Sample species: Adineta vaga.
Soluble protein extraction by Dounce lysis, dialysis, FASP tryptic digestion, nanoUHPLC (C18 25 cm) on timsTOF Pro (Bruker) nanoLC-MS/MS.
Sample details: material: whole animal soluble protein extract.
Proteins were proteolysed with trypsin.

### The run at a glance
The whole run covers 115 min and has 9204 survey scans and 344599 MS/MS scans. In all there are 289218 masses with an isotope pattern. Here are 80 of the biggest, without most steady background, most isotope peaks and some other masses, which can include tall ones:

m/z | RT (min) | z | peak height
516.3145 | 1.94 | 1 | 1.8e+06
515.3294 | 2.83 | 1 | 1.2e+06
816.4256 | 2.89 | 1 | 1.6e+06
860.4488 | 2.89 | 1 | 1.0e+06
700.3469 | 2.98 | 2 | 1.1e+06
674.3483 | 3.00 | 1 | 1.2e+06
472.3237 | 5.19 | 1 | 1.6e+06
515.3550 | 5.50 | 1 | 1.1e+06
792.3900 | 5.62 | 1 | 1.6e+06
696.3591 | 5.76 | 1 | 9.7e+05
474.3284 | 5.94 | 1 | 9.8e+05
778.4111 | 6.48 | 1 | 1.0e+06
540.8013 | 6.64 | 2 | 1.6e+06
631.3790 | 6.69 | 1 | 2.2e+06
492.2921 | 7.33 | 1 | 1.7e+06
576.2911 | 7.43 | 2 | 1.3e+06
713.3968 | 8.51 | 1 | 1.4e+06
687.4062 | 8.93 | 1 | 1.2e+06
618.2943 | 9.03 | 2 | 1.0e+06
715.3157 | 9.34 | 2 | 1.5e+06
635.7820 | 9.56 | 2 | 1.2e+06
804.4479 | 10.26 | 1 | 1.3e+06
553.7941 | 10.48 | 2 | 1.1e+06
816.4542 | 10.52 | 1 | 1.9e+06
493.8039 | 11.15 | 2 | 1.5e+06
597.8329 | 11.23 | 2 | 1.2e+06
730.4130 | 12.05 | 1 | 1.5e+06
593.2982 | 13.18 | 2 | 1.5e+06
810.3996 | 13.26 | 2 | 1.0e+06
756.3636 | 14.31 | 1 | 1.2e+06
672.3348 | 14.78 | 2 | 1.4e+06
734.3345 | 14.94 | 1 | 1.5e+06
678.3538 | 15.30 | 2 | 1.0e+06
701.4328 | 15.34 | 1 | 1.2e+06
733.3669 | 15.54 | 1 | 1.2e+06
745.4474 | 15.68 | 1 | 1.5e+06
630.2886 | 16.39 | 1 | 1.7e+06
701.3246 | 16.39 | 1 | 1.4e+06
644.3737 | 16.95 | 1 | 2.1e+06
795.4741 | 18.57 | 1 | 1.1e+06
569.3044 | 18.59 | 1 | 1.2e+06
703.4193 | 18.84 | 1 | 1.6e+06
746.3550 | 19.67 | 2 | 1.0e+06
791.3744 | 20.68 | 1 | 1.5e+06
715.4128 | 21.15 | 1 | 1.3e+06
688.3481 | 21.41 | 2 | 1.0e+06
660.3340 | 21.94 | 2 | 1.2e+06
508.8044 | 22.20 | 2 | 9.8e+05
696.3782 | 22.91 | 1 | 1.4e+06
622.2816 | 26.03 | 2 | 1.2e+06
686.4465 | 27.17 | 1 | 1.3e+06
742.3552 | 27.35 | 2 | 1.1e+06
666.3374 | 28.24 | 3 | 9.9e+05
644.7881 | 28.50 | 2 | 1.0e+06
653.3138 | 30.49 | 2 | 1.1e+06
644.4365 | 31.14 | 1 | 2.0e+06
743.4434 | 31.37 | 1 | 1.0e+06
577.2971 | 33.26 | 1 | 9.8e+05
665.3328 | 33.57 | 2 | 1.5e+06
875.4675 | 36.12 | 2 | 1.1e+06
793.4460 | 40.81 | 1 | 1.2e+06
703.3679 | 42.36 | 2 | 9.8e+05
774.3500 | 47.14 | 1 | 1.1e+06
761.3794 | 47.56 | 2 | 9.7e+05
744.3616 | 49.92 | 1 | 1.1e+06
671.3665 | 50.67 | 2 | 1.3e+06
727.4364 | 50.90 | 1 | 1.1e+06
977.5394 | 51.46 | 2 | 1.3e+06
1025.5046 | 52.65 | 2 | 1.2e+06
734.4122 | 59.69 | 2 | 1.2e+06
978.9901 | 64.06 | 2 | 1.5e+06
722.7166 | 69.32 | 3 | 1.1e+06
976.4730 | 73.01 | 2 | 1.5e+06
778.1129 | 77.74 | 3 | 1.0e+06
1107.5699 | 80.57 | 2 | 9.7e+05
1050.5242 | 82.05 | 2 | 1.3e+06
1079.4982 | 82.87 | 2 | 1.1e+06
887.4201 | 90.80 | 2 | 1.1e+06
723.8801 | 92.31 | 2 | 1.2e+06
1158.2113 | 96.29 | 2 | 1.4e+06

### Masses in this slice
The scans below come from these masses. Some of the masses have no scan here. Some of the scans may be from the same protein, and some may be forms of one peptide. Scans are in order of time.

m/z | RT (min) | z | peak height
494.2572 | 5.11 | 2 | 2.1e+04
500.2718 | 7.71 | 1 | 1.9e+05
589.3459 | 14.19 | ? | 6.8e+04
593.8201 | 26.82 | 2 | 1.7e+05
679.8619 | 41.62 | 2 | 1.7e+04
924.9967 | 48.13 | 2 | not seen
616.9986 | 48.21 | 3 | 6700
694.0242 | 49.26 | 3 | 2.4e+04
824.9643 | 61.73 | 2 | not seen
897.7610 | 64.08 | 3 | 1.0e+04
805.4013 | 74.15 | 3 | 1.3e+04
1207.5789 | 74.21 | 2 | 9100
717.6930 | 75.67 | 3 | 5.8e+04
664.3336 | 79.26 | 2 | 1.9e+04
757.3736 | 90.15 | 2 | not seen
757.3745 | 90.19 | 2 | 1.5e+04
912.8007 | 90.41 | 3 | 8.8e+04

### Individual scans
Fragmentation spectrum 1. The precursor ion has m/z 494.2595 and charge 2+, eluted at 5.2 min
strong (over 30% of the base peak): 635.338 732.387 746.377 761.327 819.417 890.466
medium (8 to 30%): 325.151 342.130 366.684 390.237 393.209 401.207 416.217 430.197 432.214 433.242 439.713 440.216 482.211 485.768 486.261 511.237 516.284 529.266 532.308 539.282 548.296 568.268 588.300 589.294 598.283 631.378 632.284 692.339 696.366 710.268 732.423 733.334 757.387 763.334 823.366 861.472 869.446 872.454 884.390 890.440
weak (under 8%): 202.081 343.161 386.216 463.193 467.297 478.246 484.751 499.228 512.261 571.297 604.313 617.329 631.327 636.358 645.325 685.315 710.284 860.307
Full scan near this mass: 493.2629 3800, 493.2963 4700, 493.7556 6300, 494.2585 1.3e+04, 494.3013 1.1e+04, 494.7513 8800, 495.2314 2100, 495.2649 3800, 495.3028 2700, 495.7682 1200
Putative peptide: PASPSGTSVGK
P(correct): 99%
Protein: Protein transport protein Sec61 subunit beta (EDS130_LOCUS31997, A0A816FIR5, Adineta ricciae)
Matched peaks:
390.24: y4
548.30: y6
635.34: y7
732.39: y8
819.42: y9
890.47: y10
440.22: b5
598.28: b7
685.32: b8
617.33: y7-H2O
401.21: y9-H2O 2+
872.45: y10-H2O
343.16: internal-ASPS
430.20: internal-PSGTS

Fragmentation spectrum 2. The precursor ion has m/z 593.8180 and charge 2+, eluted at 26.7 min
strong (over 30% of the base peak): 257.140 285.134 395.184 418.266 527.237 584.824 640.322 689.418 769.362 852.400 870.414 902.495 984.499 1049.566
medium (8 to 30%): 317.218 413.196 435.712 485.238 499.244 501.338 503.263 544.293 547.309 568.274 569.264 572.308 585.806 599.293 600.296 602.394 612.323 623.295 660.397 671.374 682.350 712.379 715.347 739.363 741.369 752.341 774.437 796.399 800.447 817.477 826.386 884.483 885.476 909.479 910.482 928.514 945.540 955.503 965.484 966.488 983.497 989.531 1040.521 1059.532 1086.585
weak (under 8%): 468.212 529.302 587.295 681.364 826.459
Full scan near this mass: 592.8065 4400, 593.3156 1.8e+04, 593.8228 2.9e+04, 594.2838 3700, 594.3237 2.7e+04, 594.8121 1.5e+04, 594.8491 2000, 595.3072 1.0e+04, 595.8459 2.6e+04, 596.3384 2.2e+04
Putative peptide: HLQNFETLGK
P(correct): 85%
Could also be: something unlisted (15%)
Protein: a variant or close relative of glutathione transferase (BJG266_LOCUS42869, A0A815T0A9, Adineta steineri)
Matched peaks:
317.22: y3
418.27: y4
547.31: y5
1049.57: y9
640.32: b5
769.36: b6
870.41: b7
435.71: b7 2+
983.50: b8
1040.52: b9
529.30: y5-H2O
623.30: b5-NH3
752.34: b6-NH3
852.40: b7-H2O
965.48: b8-H2O
612.32: a5
741.37: a6
955.50: a8
503.26: internal-LQNF
Another precursor seems to contribute: QLQQSTGAIIK/2 at m/z 593.85, with y5 501.34, y7 689.42, y8 817.48, y9 945.54

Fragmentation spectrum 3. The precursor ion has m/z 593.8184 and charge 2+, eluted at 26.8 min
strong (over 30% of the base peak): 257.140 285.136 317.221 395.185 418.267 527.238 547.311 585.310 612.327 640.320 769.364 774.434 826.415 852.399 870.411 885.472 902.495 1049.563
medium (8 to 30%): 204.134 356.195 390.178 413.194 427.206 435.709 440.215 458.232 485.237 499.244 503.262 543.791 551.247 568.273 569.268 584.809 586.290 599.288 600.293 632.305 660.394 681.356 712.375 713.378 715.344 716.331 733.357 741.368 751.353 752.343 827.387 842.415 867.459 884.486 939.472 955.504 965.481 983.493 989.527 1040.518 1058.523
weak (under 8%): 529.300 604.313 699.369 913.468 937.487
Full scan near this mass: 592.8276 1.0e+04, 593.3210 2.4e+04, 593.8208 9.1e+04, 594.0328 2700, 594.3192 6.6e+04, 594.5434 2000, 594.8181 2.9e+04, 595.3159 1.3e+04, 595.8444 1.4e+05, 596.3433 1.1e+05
Same precursor as scan 2 and at about the same time. Shared peaks include that scan's b7, b7 2+, b8, b9, y3, y4, y5 and y9.
Putative peptide: HLQNFETLGK
P(correct): 85%
Could also be: something unlisted (15%)
Protein: a variant or close relative of glutathione transferase (BJG266_LOCUS42869, A0A815T0A9, Adineta steineri)
Matched peaks:
204.13: y2
317.22: y3
418.27: y4
547.31: y5
1049.56: y9
640.32: b5
769.36: b6
870.41: b7
435.71: b7 2+
983.49: b8
1040.52: b9
529.30: y5-H2O
751.35: b6-H2O
752.34: b6-NH3
852.40: b7-H2O
965.48: b8-H2O
612.33: a5
741.37: a6
842.42: a7
955.50: a8
584.81: precursor-H2O 2+
585.31: precursor-NH3 2+
356.20: internal-LQN
390.18: internal-QNF
503.26: internal-LQNF

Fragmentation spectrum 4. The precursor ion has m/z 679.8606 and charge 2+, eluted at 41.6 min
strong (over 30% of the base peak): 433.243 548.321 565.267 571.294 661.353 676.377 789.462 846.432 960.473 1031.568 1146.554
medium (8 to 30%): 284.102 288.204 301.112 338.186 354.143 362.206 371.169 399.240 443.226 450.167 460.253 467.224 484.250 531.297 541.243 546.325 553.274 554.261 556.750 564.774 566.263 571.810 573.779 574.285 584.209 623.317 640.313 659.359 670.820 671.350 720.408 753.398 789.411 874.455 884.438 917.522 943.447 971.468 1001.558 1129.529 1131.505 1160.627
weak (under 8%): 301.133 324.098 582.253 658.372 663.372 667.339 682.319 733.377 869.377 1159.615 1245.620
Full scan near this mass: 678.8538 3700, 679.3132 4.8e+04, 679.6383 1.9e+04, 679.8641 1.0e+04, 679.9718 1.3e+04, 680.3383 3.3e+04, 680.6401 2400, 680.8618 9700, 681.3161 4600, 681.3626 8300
Putative peptide: IVWNGQDLATNK
P(correct): 99%
Protein: Maltase (D4NWE4, Adineta vaga)
Matched peaks:
362.21: y3
433.24: y4
546.33: y5
661.35: y6
789.41: y7
846.43: y8
960.47: y9
1146.55: y10
573.78: y10 2+
1245.62: y11
623.32: y11 2+
399.24: b3
943.45: y9-NH3
1129.53: y10-NH3
564.77: y10-H2O 2+
565.27: y10-NH3 2+
553.27: b5-NH3
671.35: precursor-NH3 2+
301.11: internal-GQD
574.29: y10 2+ iso1
Another precursor seems to contribute: ASAC(cam)SMLVC(cam)YAK/2 at m/z 680.81, with y4 541.24, y5 640.31, y6 753.40, y7 884.44, y8 971.47, y9 1131.51

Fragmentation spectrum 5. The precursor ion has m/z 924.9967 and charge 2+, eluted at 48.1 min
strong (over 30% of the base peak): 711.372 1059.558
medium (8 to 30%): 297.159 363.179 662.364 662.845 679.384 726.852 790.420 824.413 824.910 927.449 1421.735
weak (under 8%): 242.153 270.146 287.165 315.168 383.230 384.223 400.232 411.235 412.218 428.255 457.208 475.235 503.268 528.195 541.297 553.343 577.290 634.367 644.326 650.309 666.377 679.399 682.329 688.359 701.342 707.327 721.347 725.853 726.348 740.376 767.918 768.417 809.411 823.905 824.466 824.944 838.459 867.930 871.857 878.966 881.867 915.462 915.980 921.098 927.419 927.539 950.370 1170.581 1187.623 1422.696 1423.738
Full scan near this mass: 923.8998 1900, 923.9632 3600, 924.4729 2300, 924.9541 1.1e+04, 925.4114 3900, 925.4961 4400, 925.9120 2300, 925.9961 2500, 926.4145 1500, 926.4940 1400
Putative peptide: GGSIIPHQPSAMNTVLAR
P(correct): 90%
Protein: Maltase (D4NWE4, Adineta vaga)
Matched peaks:
1059.56: y10
1187.62: y11
662.85: y12 2+
1421.74: y13
711.37: y13 2+
767.92: y14 2+
824.47: y15 2+
315.17: b4
428.26: b5
662.36: b7
790.42: b8
1170.58: y11-NH3
297.16: b4-H2O
634.37: a7
915.98: precursor-H2O 2+
363.18: internal-PHQ
768.42: y14 2+ iso1

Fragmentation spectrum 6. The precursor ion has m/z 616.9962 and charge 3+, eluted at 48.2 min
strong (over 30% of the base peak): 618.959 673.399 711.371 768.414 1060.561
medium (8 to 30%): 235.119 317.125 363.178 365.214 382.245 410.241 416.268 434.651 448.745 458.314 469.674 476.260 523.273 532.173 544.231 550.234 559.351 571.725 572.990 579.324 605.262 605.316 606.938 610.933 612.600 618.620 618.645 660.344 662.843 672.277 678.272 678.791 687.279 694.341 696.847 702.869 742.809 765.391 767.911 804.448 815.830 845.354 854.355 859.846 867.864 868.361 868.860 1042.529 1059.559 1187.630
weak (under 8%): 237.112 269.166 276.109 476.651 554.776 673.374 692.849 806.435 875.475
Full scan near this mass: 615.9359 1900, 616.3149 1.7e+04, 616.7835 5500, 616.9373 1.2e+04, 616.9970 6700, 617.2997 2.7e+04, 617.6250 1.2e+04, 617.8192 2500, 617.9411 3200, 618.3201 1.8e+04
The same neutral mass as scan 5, in a different charge state and at about the same time. The peaks in common include that scan's y10, y11, y12 2+, y13 2+ and y14 2+.
Putative peptide: GGSIIPHQPSAMNTVLAR
P(correct): 99%
Protein: Maltase (D4NWE4, Adineta vaga)
Matched peaks:
458.31: y4
559.35: y5
673.40: y6
804.45: y7
875.48: y8
1059.56: y10
1187.63: y11
662.84: y12 2+
711.37: y13 2+
767.91: y14 2+
523.27: b11 2+
1042.53: y10-NH3
410.24: b5-H2O
317.13: internal-AMN
363.18: internal-PHQ
476.26: internal-IPHQ
768.41: y14 2+ iso1

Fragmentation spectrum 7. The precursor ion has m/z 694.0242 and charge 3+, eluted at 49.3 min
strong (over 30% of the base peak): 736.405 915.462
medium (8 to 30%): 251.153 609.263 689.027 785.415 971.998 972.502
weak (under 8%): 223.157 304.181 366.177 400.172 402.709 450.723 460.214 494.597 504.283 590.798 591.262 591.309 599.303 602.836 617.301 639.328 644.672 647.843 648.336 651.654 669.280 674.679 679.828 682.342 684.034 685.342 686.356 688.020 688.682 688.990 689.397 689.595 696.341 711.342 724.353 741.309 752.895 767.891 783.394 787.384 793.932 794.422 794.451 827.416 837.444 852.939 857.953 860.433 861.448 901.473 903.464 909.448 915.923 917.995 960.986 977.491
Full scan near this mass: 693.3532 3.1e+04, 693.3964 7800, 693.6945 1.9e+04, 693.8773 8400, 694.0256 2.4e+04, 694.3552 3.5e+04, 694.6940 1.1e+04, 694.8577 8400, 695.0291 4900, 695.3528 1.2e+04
Putative peptide: HLDQDPGIFRPDIVTSNR
P(correct): 99%
Protein: Maltase (D4NWE4, Adineta vaga)
Matched peaks:
689.40: y6
402.71: y7 2+
901.47: y8
602.84: y10 2+
736.41: y13 2+
793.93: y14 2+
857.95: y15 2+
915.46: y16 2+
972.00: y17 2+
648.34: y17 3+
251.15: b2
366.18: b3
609.26: b5
696.34: b12 2+
752.90: b13 2+
852.94: b15 2+
460.21: y4-NH3
787.38: y7-NH3
785.42: y14-NH3 2+
591.26: b5-H2O
223.16: a2
688.02: precursor-H2O 3+
972.50: y17 2+ iso1

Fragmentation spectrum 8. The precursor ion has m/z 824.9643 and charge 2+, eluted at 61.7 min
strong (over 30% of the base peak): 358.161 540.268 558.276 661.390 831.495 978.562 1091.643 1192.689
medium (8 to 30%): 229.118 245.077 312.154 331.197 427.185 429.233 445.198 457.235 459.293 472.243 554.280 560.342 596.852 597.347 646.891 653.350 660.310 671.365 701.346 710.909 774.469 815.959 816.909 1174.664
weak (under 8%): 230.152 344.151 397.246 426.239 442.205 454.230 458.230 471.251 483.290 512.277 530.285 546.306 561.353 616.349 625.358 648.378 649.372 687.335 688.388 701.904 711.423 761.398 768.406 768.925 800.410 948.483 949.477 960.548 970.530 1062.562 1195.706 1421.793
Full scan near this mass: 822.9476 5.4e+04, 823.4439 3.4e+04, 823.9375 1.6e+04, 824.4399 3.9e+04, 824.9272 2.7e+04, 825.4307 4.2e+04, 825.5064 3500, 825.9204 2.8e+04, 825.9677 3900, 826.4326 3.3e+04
Putative peptide: LDEVTIFGLTTKPSK
P(correct): 99%
Protein: Maltase (D4NWE4, Adineta vaga)
Matched peaks:
331.20: y3
459.29: y4
560.34: y5
661.39: y6
774.47: y7
831.50: y8
978.56: y9
1091.64: y10
1192.69: y11
596.85: y11 2+
710.91: y13 2+
768.41: y14 2+
229.12: b2
358.16: b3
457.24: b4
558.28: b5
671.37: b6
960.55: y9-H2O
1174.66: y11-H2O
701.90: y13-H2O 2+
540.27: b5-H2O
653.35: b6-H2O
800.41: b7-H2O
970.53: b9-H2O
429.23: a4
530.29: a5
815.96: precursor-H2O 2+
230.15: internal-TK
245.08: internal-DE

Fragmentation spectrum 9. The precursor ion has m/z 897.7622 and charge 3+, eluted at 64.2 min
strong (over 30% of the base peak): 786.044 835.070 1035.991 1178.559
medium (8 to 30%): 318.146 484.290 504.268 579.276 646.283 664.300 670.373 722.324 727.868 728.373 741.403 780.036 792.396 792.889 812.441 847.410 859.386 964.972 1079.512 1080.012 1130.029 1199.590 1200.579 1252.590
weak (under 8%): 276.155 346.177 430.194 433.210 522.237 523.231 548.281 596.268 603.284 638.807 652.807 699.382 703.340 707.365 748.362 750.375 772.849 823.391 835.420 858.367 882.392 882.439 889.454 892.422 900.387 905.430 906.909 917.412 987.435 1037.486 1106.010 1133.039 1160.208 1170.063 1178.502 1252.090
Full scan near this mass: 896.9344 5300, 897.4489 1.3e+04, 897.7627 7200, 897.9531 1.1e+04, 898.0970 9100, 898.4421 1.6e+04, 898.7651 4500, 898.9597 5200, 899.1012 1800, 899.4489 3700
Putative peptide: STFPTSGSYAGHWLGDNTAAWSHIK
P(correct): 90%
Protein: Maltase (D4NWE4, Adineta vaga)
Matched peaks:
484.29: y4
670.37: y5
741.40: y6
812.44: y7
1199.59: y11
882.44: y16 2+
1035.99: y19 2+
1079.51: y20 2+
1130.03: y21 2+
1178.56: y22 2+
786.04: y22 3+
1252.09: y23 2+
835.07: y23 3+
433.21: b4
1170.06: y22-NH3 2+
318.15: b3-H2O
603.28: b6-H2O
346.18: internal-TFP
430.19: internal-PTSGS
1080.01: y20 2+ iso1
1252.59: y23 2+ iso1

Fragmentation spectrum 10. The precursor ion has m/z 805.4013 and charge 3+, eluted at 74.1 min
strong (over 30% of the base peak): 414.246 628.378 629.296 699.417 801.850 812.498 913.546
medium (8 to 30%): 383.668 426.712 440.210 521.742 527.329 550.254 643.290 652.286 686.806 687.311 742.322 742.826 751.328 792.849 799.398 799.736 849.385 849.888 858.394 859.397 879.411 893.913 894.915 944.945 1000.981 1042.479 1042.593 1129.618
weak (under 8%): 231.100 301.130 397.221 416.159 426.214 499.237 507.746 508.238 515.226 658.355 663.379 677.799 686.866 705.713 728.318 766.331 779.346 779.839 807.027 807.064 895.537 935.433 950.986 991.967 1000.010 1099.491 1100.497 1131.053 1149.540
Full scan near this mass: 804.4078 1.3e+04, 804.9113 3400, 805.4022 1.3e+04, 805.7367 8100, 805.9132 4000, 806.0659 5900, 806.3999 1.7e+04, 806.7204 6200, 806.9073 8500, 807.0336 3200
Putative peptide: HYDVHNLYGWSETLATLPAAR
P(correct): 50%
Could also be: HYDVHNLYGWSETIATLPAAR (50%)
Leucine and isoleucine cannot be told apart here.
Protein: Maltase (D4NWE4, Adineta vaga)
Matched peaks (top candidate):
414.25: y4
527.33: y5
628.38: y6
699.42: y7
812.50: y8
913.55: y9
1042.59: y10
1129.62: y11
658.36: y12 2+
686.87: y13 2+
301.13: b2
416.16: b3
515.23: b4
652.29: b5
766.33: b6
383.67: b6 2+
879.41: b7
440.21: b7 2+
1042.48: b8
521.74: b8 2+
1099.49: b9
550.25: b9 2+
643.29: b10 2+
686.81: b11 2+
751.33: b12 2+
801.85: b13 2+
858.39: b14 2+
893.91: b15 2+
1000.98: b17 2+
397.22: y4-NH3
895.54: y9-H2O
677.80: b11-H2O 2+
742.32: b12-H2O 2+
742.83: b12-NH3 2+
792.85: b13-H2O 2+
849.39: b14-H2O 2+
849.89: b14-NH3 2+
935.43: b16-H2O 2+
991.97: b17-H2O 2+
799.40: precursor-H2O 3+
799.74: precursor-NH3 3+
231.10: internal-ET
687.31: b11 2+ iso1
1100.50: b9 iso1

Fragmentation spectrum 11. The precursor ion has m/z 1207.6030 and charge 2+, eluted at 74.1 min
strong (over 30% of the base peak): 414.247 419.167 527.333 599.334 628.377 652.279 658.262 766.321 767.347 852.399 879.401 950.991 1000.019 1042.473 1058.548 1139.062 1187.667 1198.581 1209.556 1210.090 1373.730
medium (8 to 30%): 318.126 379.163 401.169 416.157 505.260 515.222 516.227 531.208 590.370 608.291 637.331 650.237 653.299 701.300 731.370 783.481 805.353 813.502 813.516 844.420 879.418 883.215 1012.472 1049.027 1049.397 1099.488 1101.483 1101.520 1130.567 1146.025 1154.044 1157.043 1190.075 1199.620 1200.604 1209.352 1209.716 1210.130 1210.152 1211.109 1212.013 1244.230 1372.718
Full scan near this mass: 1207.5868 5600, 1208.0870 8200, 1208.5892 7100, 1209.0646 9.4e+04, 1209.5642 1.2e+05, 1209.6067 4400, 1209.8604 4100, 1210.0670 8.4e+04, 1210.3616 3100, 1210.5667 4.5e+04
Putative peptide: HYDVHNLYGWSETLATLPAAR
P(correct): 50%
Could also be: HYDVHNLYGWSETIATLPAAR (50%)
Leucine and isoleucine cannot be told apart here.
Protein: Maltase (D4NWE4, Adineta vaga)
Matched peaks (top candidate):
414.25: y4
527.33: y5
628.38: y6
1372.72: y13
1000.02: y18 2+
1139.06: y20 2+
416.16: b3
515.22: b4
652.28: b5
766.32: b6
879.42: b7
1042.47: b8
1099.49: b9
1049.03: y19-NH3 2+
1130.57: y20-NH3 2+
1198.58: precursor-H2O 2+
318.13: internal-SET
1373.73: y13 iso1

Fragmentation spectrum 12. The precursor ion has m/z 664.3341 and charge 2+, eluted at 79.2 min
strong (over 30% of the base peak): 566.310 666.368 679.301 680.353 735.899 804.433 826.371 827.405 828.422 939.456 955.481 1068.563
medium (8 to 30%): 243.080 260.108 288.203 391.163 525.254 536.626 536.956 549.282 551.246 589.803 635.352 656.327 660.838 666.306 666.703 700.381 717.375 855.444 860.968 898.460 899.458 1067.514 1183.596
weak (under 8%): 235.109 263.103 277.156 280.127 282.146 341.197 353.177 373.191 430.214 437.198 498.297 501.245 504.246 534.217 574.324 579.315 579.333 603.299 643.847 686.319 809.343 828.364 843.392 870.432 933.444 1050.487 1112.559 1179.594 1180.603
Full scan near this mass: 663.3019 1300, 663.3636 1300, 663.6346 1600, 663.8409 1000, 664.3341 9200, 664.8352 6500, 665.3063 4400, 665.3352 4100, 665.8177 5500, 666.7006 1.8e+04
Putative peptide: MQLGAFNPFFR
P(correct): 99%
Protein: Maltase (D4NWE4, Adineta vaga)
Matched peaks:
566.31: y4
680.35: y5
898.46: y7
955.48: y8
1068.56: y9
260.11: b2
373.19: b3
430.21: b4
501.25: b5
549.28: y4-NH3
1179.59: y10-NH3
243.08: b2-NH3
1180.60: y10-NH3 iso1

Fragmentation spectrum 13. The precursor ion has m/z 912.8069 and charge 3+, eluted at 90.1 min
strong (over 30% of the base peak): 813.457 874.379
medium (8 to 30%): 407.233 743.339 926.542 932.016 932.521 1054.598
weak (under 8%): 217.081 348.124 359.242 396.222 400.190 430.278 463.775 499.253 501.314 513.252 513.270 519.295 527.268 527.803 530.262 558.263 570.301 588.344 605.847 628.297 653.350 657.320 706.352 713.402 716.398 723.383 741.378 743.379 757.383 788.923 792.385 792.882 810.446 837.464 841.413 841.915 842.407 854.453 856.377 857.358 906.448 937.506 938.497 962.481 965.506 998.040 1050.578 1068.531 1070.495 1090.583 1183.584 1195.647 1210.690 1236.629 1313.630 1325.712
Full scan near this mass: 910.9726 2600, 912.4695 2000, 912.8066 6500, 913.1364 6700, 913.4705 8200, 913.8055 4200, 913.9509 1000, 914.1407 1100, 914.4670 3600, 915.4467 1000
Putative peptide: AEM(ox)PLGQMPVLEVDGVQLPQSAAIAR
P(correct): 99%
Protein: a variant or close relative of glutathione transferase (BJG266_LOCUS42869, A0A815T0A9, Adineta steineri)
Matched peaks:
359.24: y3
430.28: y4
501.31: y5
588.34: y6
716.40: y7
813.46: y8
407.23: y8 2+
926.54: y9
463.78: y9 2+
1054.60: y10
527.80: y10 2+
1210.69: y12
605.85: y12 2+
1325.71: y13
932.02: y18 2+
348.12: b3
558.26: b5
743.34: b7
874.38: b8
1070.50: b10
1183.58: b11
519.30: y10-NH3 2+
856.38: b8-H2O
857.36: b8-NH3
530.26: a5
396.22: internal-PLGQ
527.27: internal-PLGQM
653.35: internal-PVLEVD
932.52: y18 2+ iso1

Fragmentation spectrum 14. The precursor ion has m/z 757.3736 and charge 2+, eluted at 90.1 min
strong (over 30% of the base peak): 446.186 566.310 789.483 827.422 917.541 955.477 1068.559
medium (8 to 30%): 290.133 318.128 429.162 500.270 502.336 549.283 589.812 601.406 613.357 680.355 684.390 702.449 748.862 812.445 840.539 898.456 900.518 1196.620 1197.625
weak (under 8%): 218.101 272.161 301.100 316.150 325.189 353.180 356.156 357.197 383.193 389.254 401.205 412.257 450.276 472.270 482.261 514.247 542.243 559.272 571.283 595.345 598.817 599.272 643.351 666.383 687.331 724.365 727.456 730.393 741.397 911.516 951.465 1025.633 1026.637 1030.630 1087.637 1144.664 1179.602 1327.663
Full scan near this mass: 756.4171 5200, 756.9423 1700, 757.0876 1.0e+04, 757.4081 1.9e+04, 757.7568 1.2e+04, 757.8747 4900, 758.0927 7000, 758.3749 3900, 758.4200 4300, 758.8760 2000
Relative to scan 12, this peptide measures about 186.08 Da heavier. Recurring here: scan 12's y4, y5, y7, y8 and y9. Shifted by that mass: scan 12's b2 to 446.19 (b3 here), b3 to 559.27 (b4 here), b5 to 687.33 (b6 here).
Putative peptide: WMQLGAFNPFFR
P(correct): 99%
Protein: Maltase (D4NWE4, Adineta vaga)
Matched peaks:
566.31: y4
680.36: y5
827.42: y6
898.46: y7
955.48: y8
1068.56: y9
1196.62: y10
598.82: y10 2+
1327.66: y11
318.13: b2
446.19: b3
559.27: b4
687.33: b6
549.28: y4-NH3
1179.60: y10-NH3
429.16: b3-NH3
542.24: b4-NH3
599.27: b5-NH3
290.13: a2
748.86: precursor-NH3 2+
1197.63: y10 iso1

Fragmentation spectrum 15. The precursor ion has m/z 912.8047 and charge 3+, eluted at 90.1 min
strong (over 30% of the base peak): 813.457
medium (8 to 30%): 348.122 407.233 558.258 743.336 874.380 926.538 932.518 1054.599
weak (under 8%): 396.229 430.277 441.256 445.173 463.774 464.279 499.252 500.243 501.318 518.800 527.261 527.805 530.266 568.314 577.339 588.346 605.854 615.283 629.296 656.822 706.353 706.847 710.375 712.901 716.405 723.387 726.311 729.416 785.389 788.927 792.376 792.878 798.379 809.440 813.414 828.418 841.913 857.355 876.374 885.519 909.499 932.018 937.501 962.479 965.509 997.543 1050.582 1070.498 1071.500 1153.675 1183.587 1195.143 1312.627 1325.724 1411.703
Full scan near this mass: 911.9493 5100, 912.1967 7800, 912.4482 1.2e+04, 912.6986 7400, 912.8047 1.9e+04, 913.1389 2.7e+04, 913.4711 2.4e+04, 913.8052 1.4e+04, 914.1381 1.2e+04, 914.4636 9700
Same precursor as scan 13 and at about the same time. The peaks in common include scan 13's y8 2+, y9, y9 2+, y10, y10 2+, y12 2+, y13 and y18 2+.
Putative peptide: AEM(ox)PLGQMPVLEVDGVQLPQSAAIAR
P(correct): 99%
Protein: a variant or close relative of glutathione transferase (BJG266_LOCUS42869, A0A815T0A9, Adineta steineri)
Matched peaks:
430.28: y4
501.32: y5
588.35: y6
716.41: y7
813.46: y8
407.23: y8 2+
926.54: y9
463.77: y9 2+
1054.60: y10
527.81: y10 2+
1153.68: y11
577.34: y11 2+
605.85: y12 2+
1325.72: y13
712.90: y14 2+
932.02: y18 2+
997.54: y19 2+
1195.14: y23 2+
348.12: b3
445.17: b4
558.26: b5
615.28: b6
743.34: b7
874.38: b8
1070.50: b10
1183.59: b11
1312.63: b12
1411.70: b13
518.80: y10-H2O 2+
726.31: b7-NH3
857.36: b8-NH3
530.27: a5
441.26: internal-MPVL
527.26: internal-PLGQM
1071.50: b10 iso1

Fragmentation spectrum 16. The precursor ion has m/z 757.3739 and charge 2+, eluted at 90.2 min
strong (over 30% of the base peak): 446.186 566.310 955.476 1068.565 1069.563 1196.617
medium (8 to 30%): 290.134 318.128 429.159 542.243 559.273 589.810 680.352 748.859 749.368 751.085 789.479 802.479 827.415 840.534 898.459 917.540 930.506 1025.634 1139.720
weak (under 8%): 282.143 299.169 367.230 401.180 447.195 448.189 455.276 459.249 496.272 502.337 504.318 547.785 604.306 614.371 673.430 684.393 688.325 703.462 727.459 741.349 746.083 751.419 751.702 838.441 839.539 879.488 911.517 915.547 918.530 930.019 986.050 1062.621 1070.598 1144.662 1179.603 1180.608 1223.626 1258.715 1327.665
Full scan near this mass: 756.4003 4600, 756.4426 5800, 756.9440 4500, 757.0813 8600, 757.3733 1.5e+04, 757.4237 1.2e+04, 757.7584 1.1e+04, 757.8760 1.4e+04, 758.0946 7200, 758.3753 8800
Same precursor as scan 14 and at about the same time. Shared peaks include scan 14's y4, y5, y6, y7, y8, y9, y10 and y11.
Putative peptide: WMQLGAFNPFFR
P(correct): 99%
Protein: Maltase (D4NWE4, Adineta vaga)
Matched peaks:
566.31: y4
680.35: y5
827.42: y6
898.46: y7
955.48: y8
1068.57: y9
1196.62: y10
1327.67: y11
318.13: b2
446.19: b3
559.27: b4
1179.60: y10-NH3
429.16: b3-NH3
542.24: b4-NH3
290.13: a2
748.86: precursor-NH3 2+
1069.56: y9 iso1
1180.61: y10-NH3 iso1

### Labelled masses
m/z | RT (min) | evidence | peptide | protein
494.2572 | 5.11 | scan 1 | PASPSGTSVGK | Protein transport protein Sec61 subunit beta (A0A816FIR5)
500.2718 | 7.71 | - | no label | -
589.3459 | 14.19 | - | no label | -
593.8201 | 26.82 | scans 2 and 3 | HLQNFETLGK | a variant or close relative of glutathione transferase (A0A815T0A9)
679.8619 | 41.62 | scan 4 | IVWNGQDLATNK | Maltase (D4NWE4)
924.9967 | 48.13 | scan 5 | GGSIIPHQPSAMNTVLAR | Maltase (D4NWE4)
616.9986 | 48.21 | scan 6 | GGSIIPHQPSAMNTVLAR | Maltase (D4NWE4)
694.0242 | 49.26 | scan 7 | HLDQDPGIFRPDIVTSNR | Maltase (D4NWE4)
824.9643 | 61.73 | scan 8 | LDEVTIFGLTTKPSK | Maltase (D4NWE4)
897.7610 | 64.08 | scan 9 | STFPTSGSYAGHWLGDNTAAWSHIK | Maltase (D4NWE4)
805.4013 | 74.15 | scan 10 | HYDVHNLYGWSETLATLPAAR (I or L uncertain) | Maltase (D4NWE4)
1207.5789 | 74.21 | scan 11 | HYDVHNLYGWSETLATLPAAR (I or L uncertain) | Maltase (D4NWE4)
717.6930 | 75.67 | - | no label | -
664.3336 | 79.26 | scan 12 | MQLGAFNPFFR | Maltase (D4NWE4)
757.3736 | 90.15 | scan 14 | WMQLGAFNPFFR | Maltase (D4NWE4)
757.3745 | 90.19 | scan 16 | WMQLGAFNPFFR | Maltase (D4NWE4)
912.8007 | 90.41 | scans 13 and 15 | AEM(ox)PLGQMPVLEVDGVQLPQSAAIAR | a variant or close relative of glutathione transferase (A0A815T0A9)

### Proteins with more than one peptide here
- Scans 2, 3, 13 and 15: 2 peptides of glutathione transferase (BJG266_LOCUS42869, A0A815T0A9, Adineta steineri) or of its close relatives.
- Scans 4, 5, 6, 7, 8, 9, 10, 11, 12, 14 and 16: 8 peptides of Maltase (D4NWE4, Adineta vaga). These scans cover residues 1498-1518, 1531-1555, 1591-1602, 1609-1626, 1733-1750 and 1814-1840 of its 1868 residues.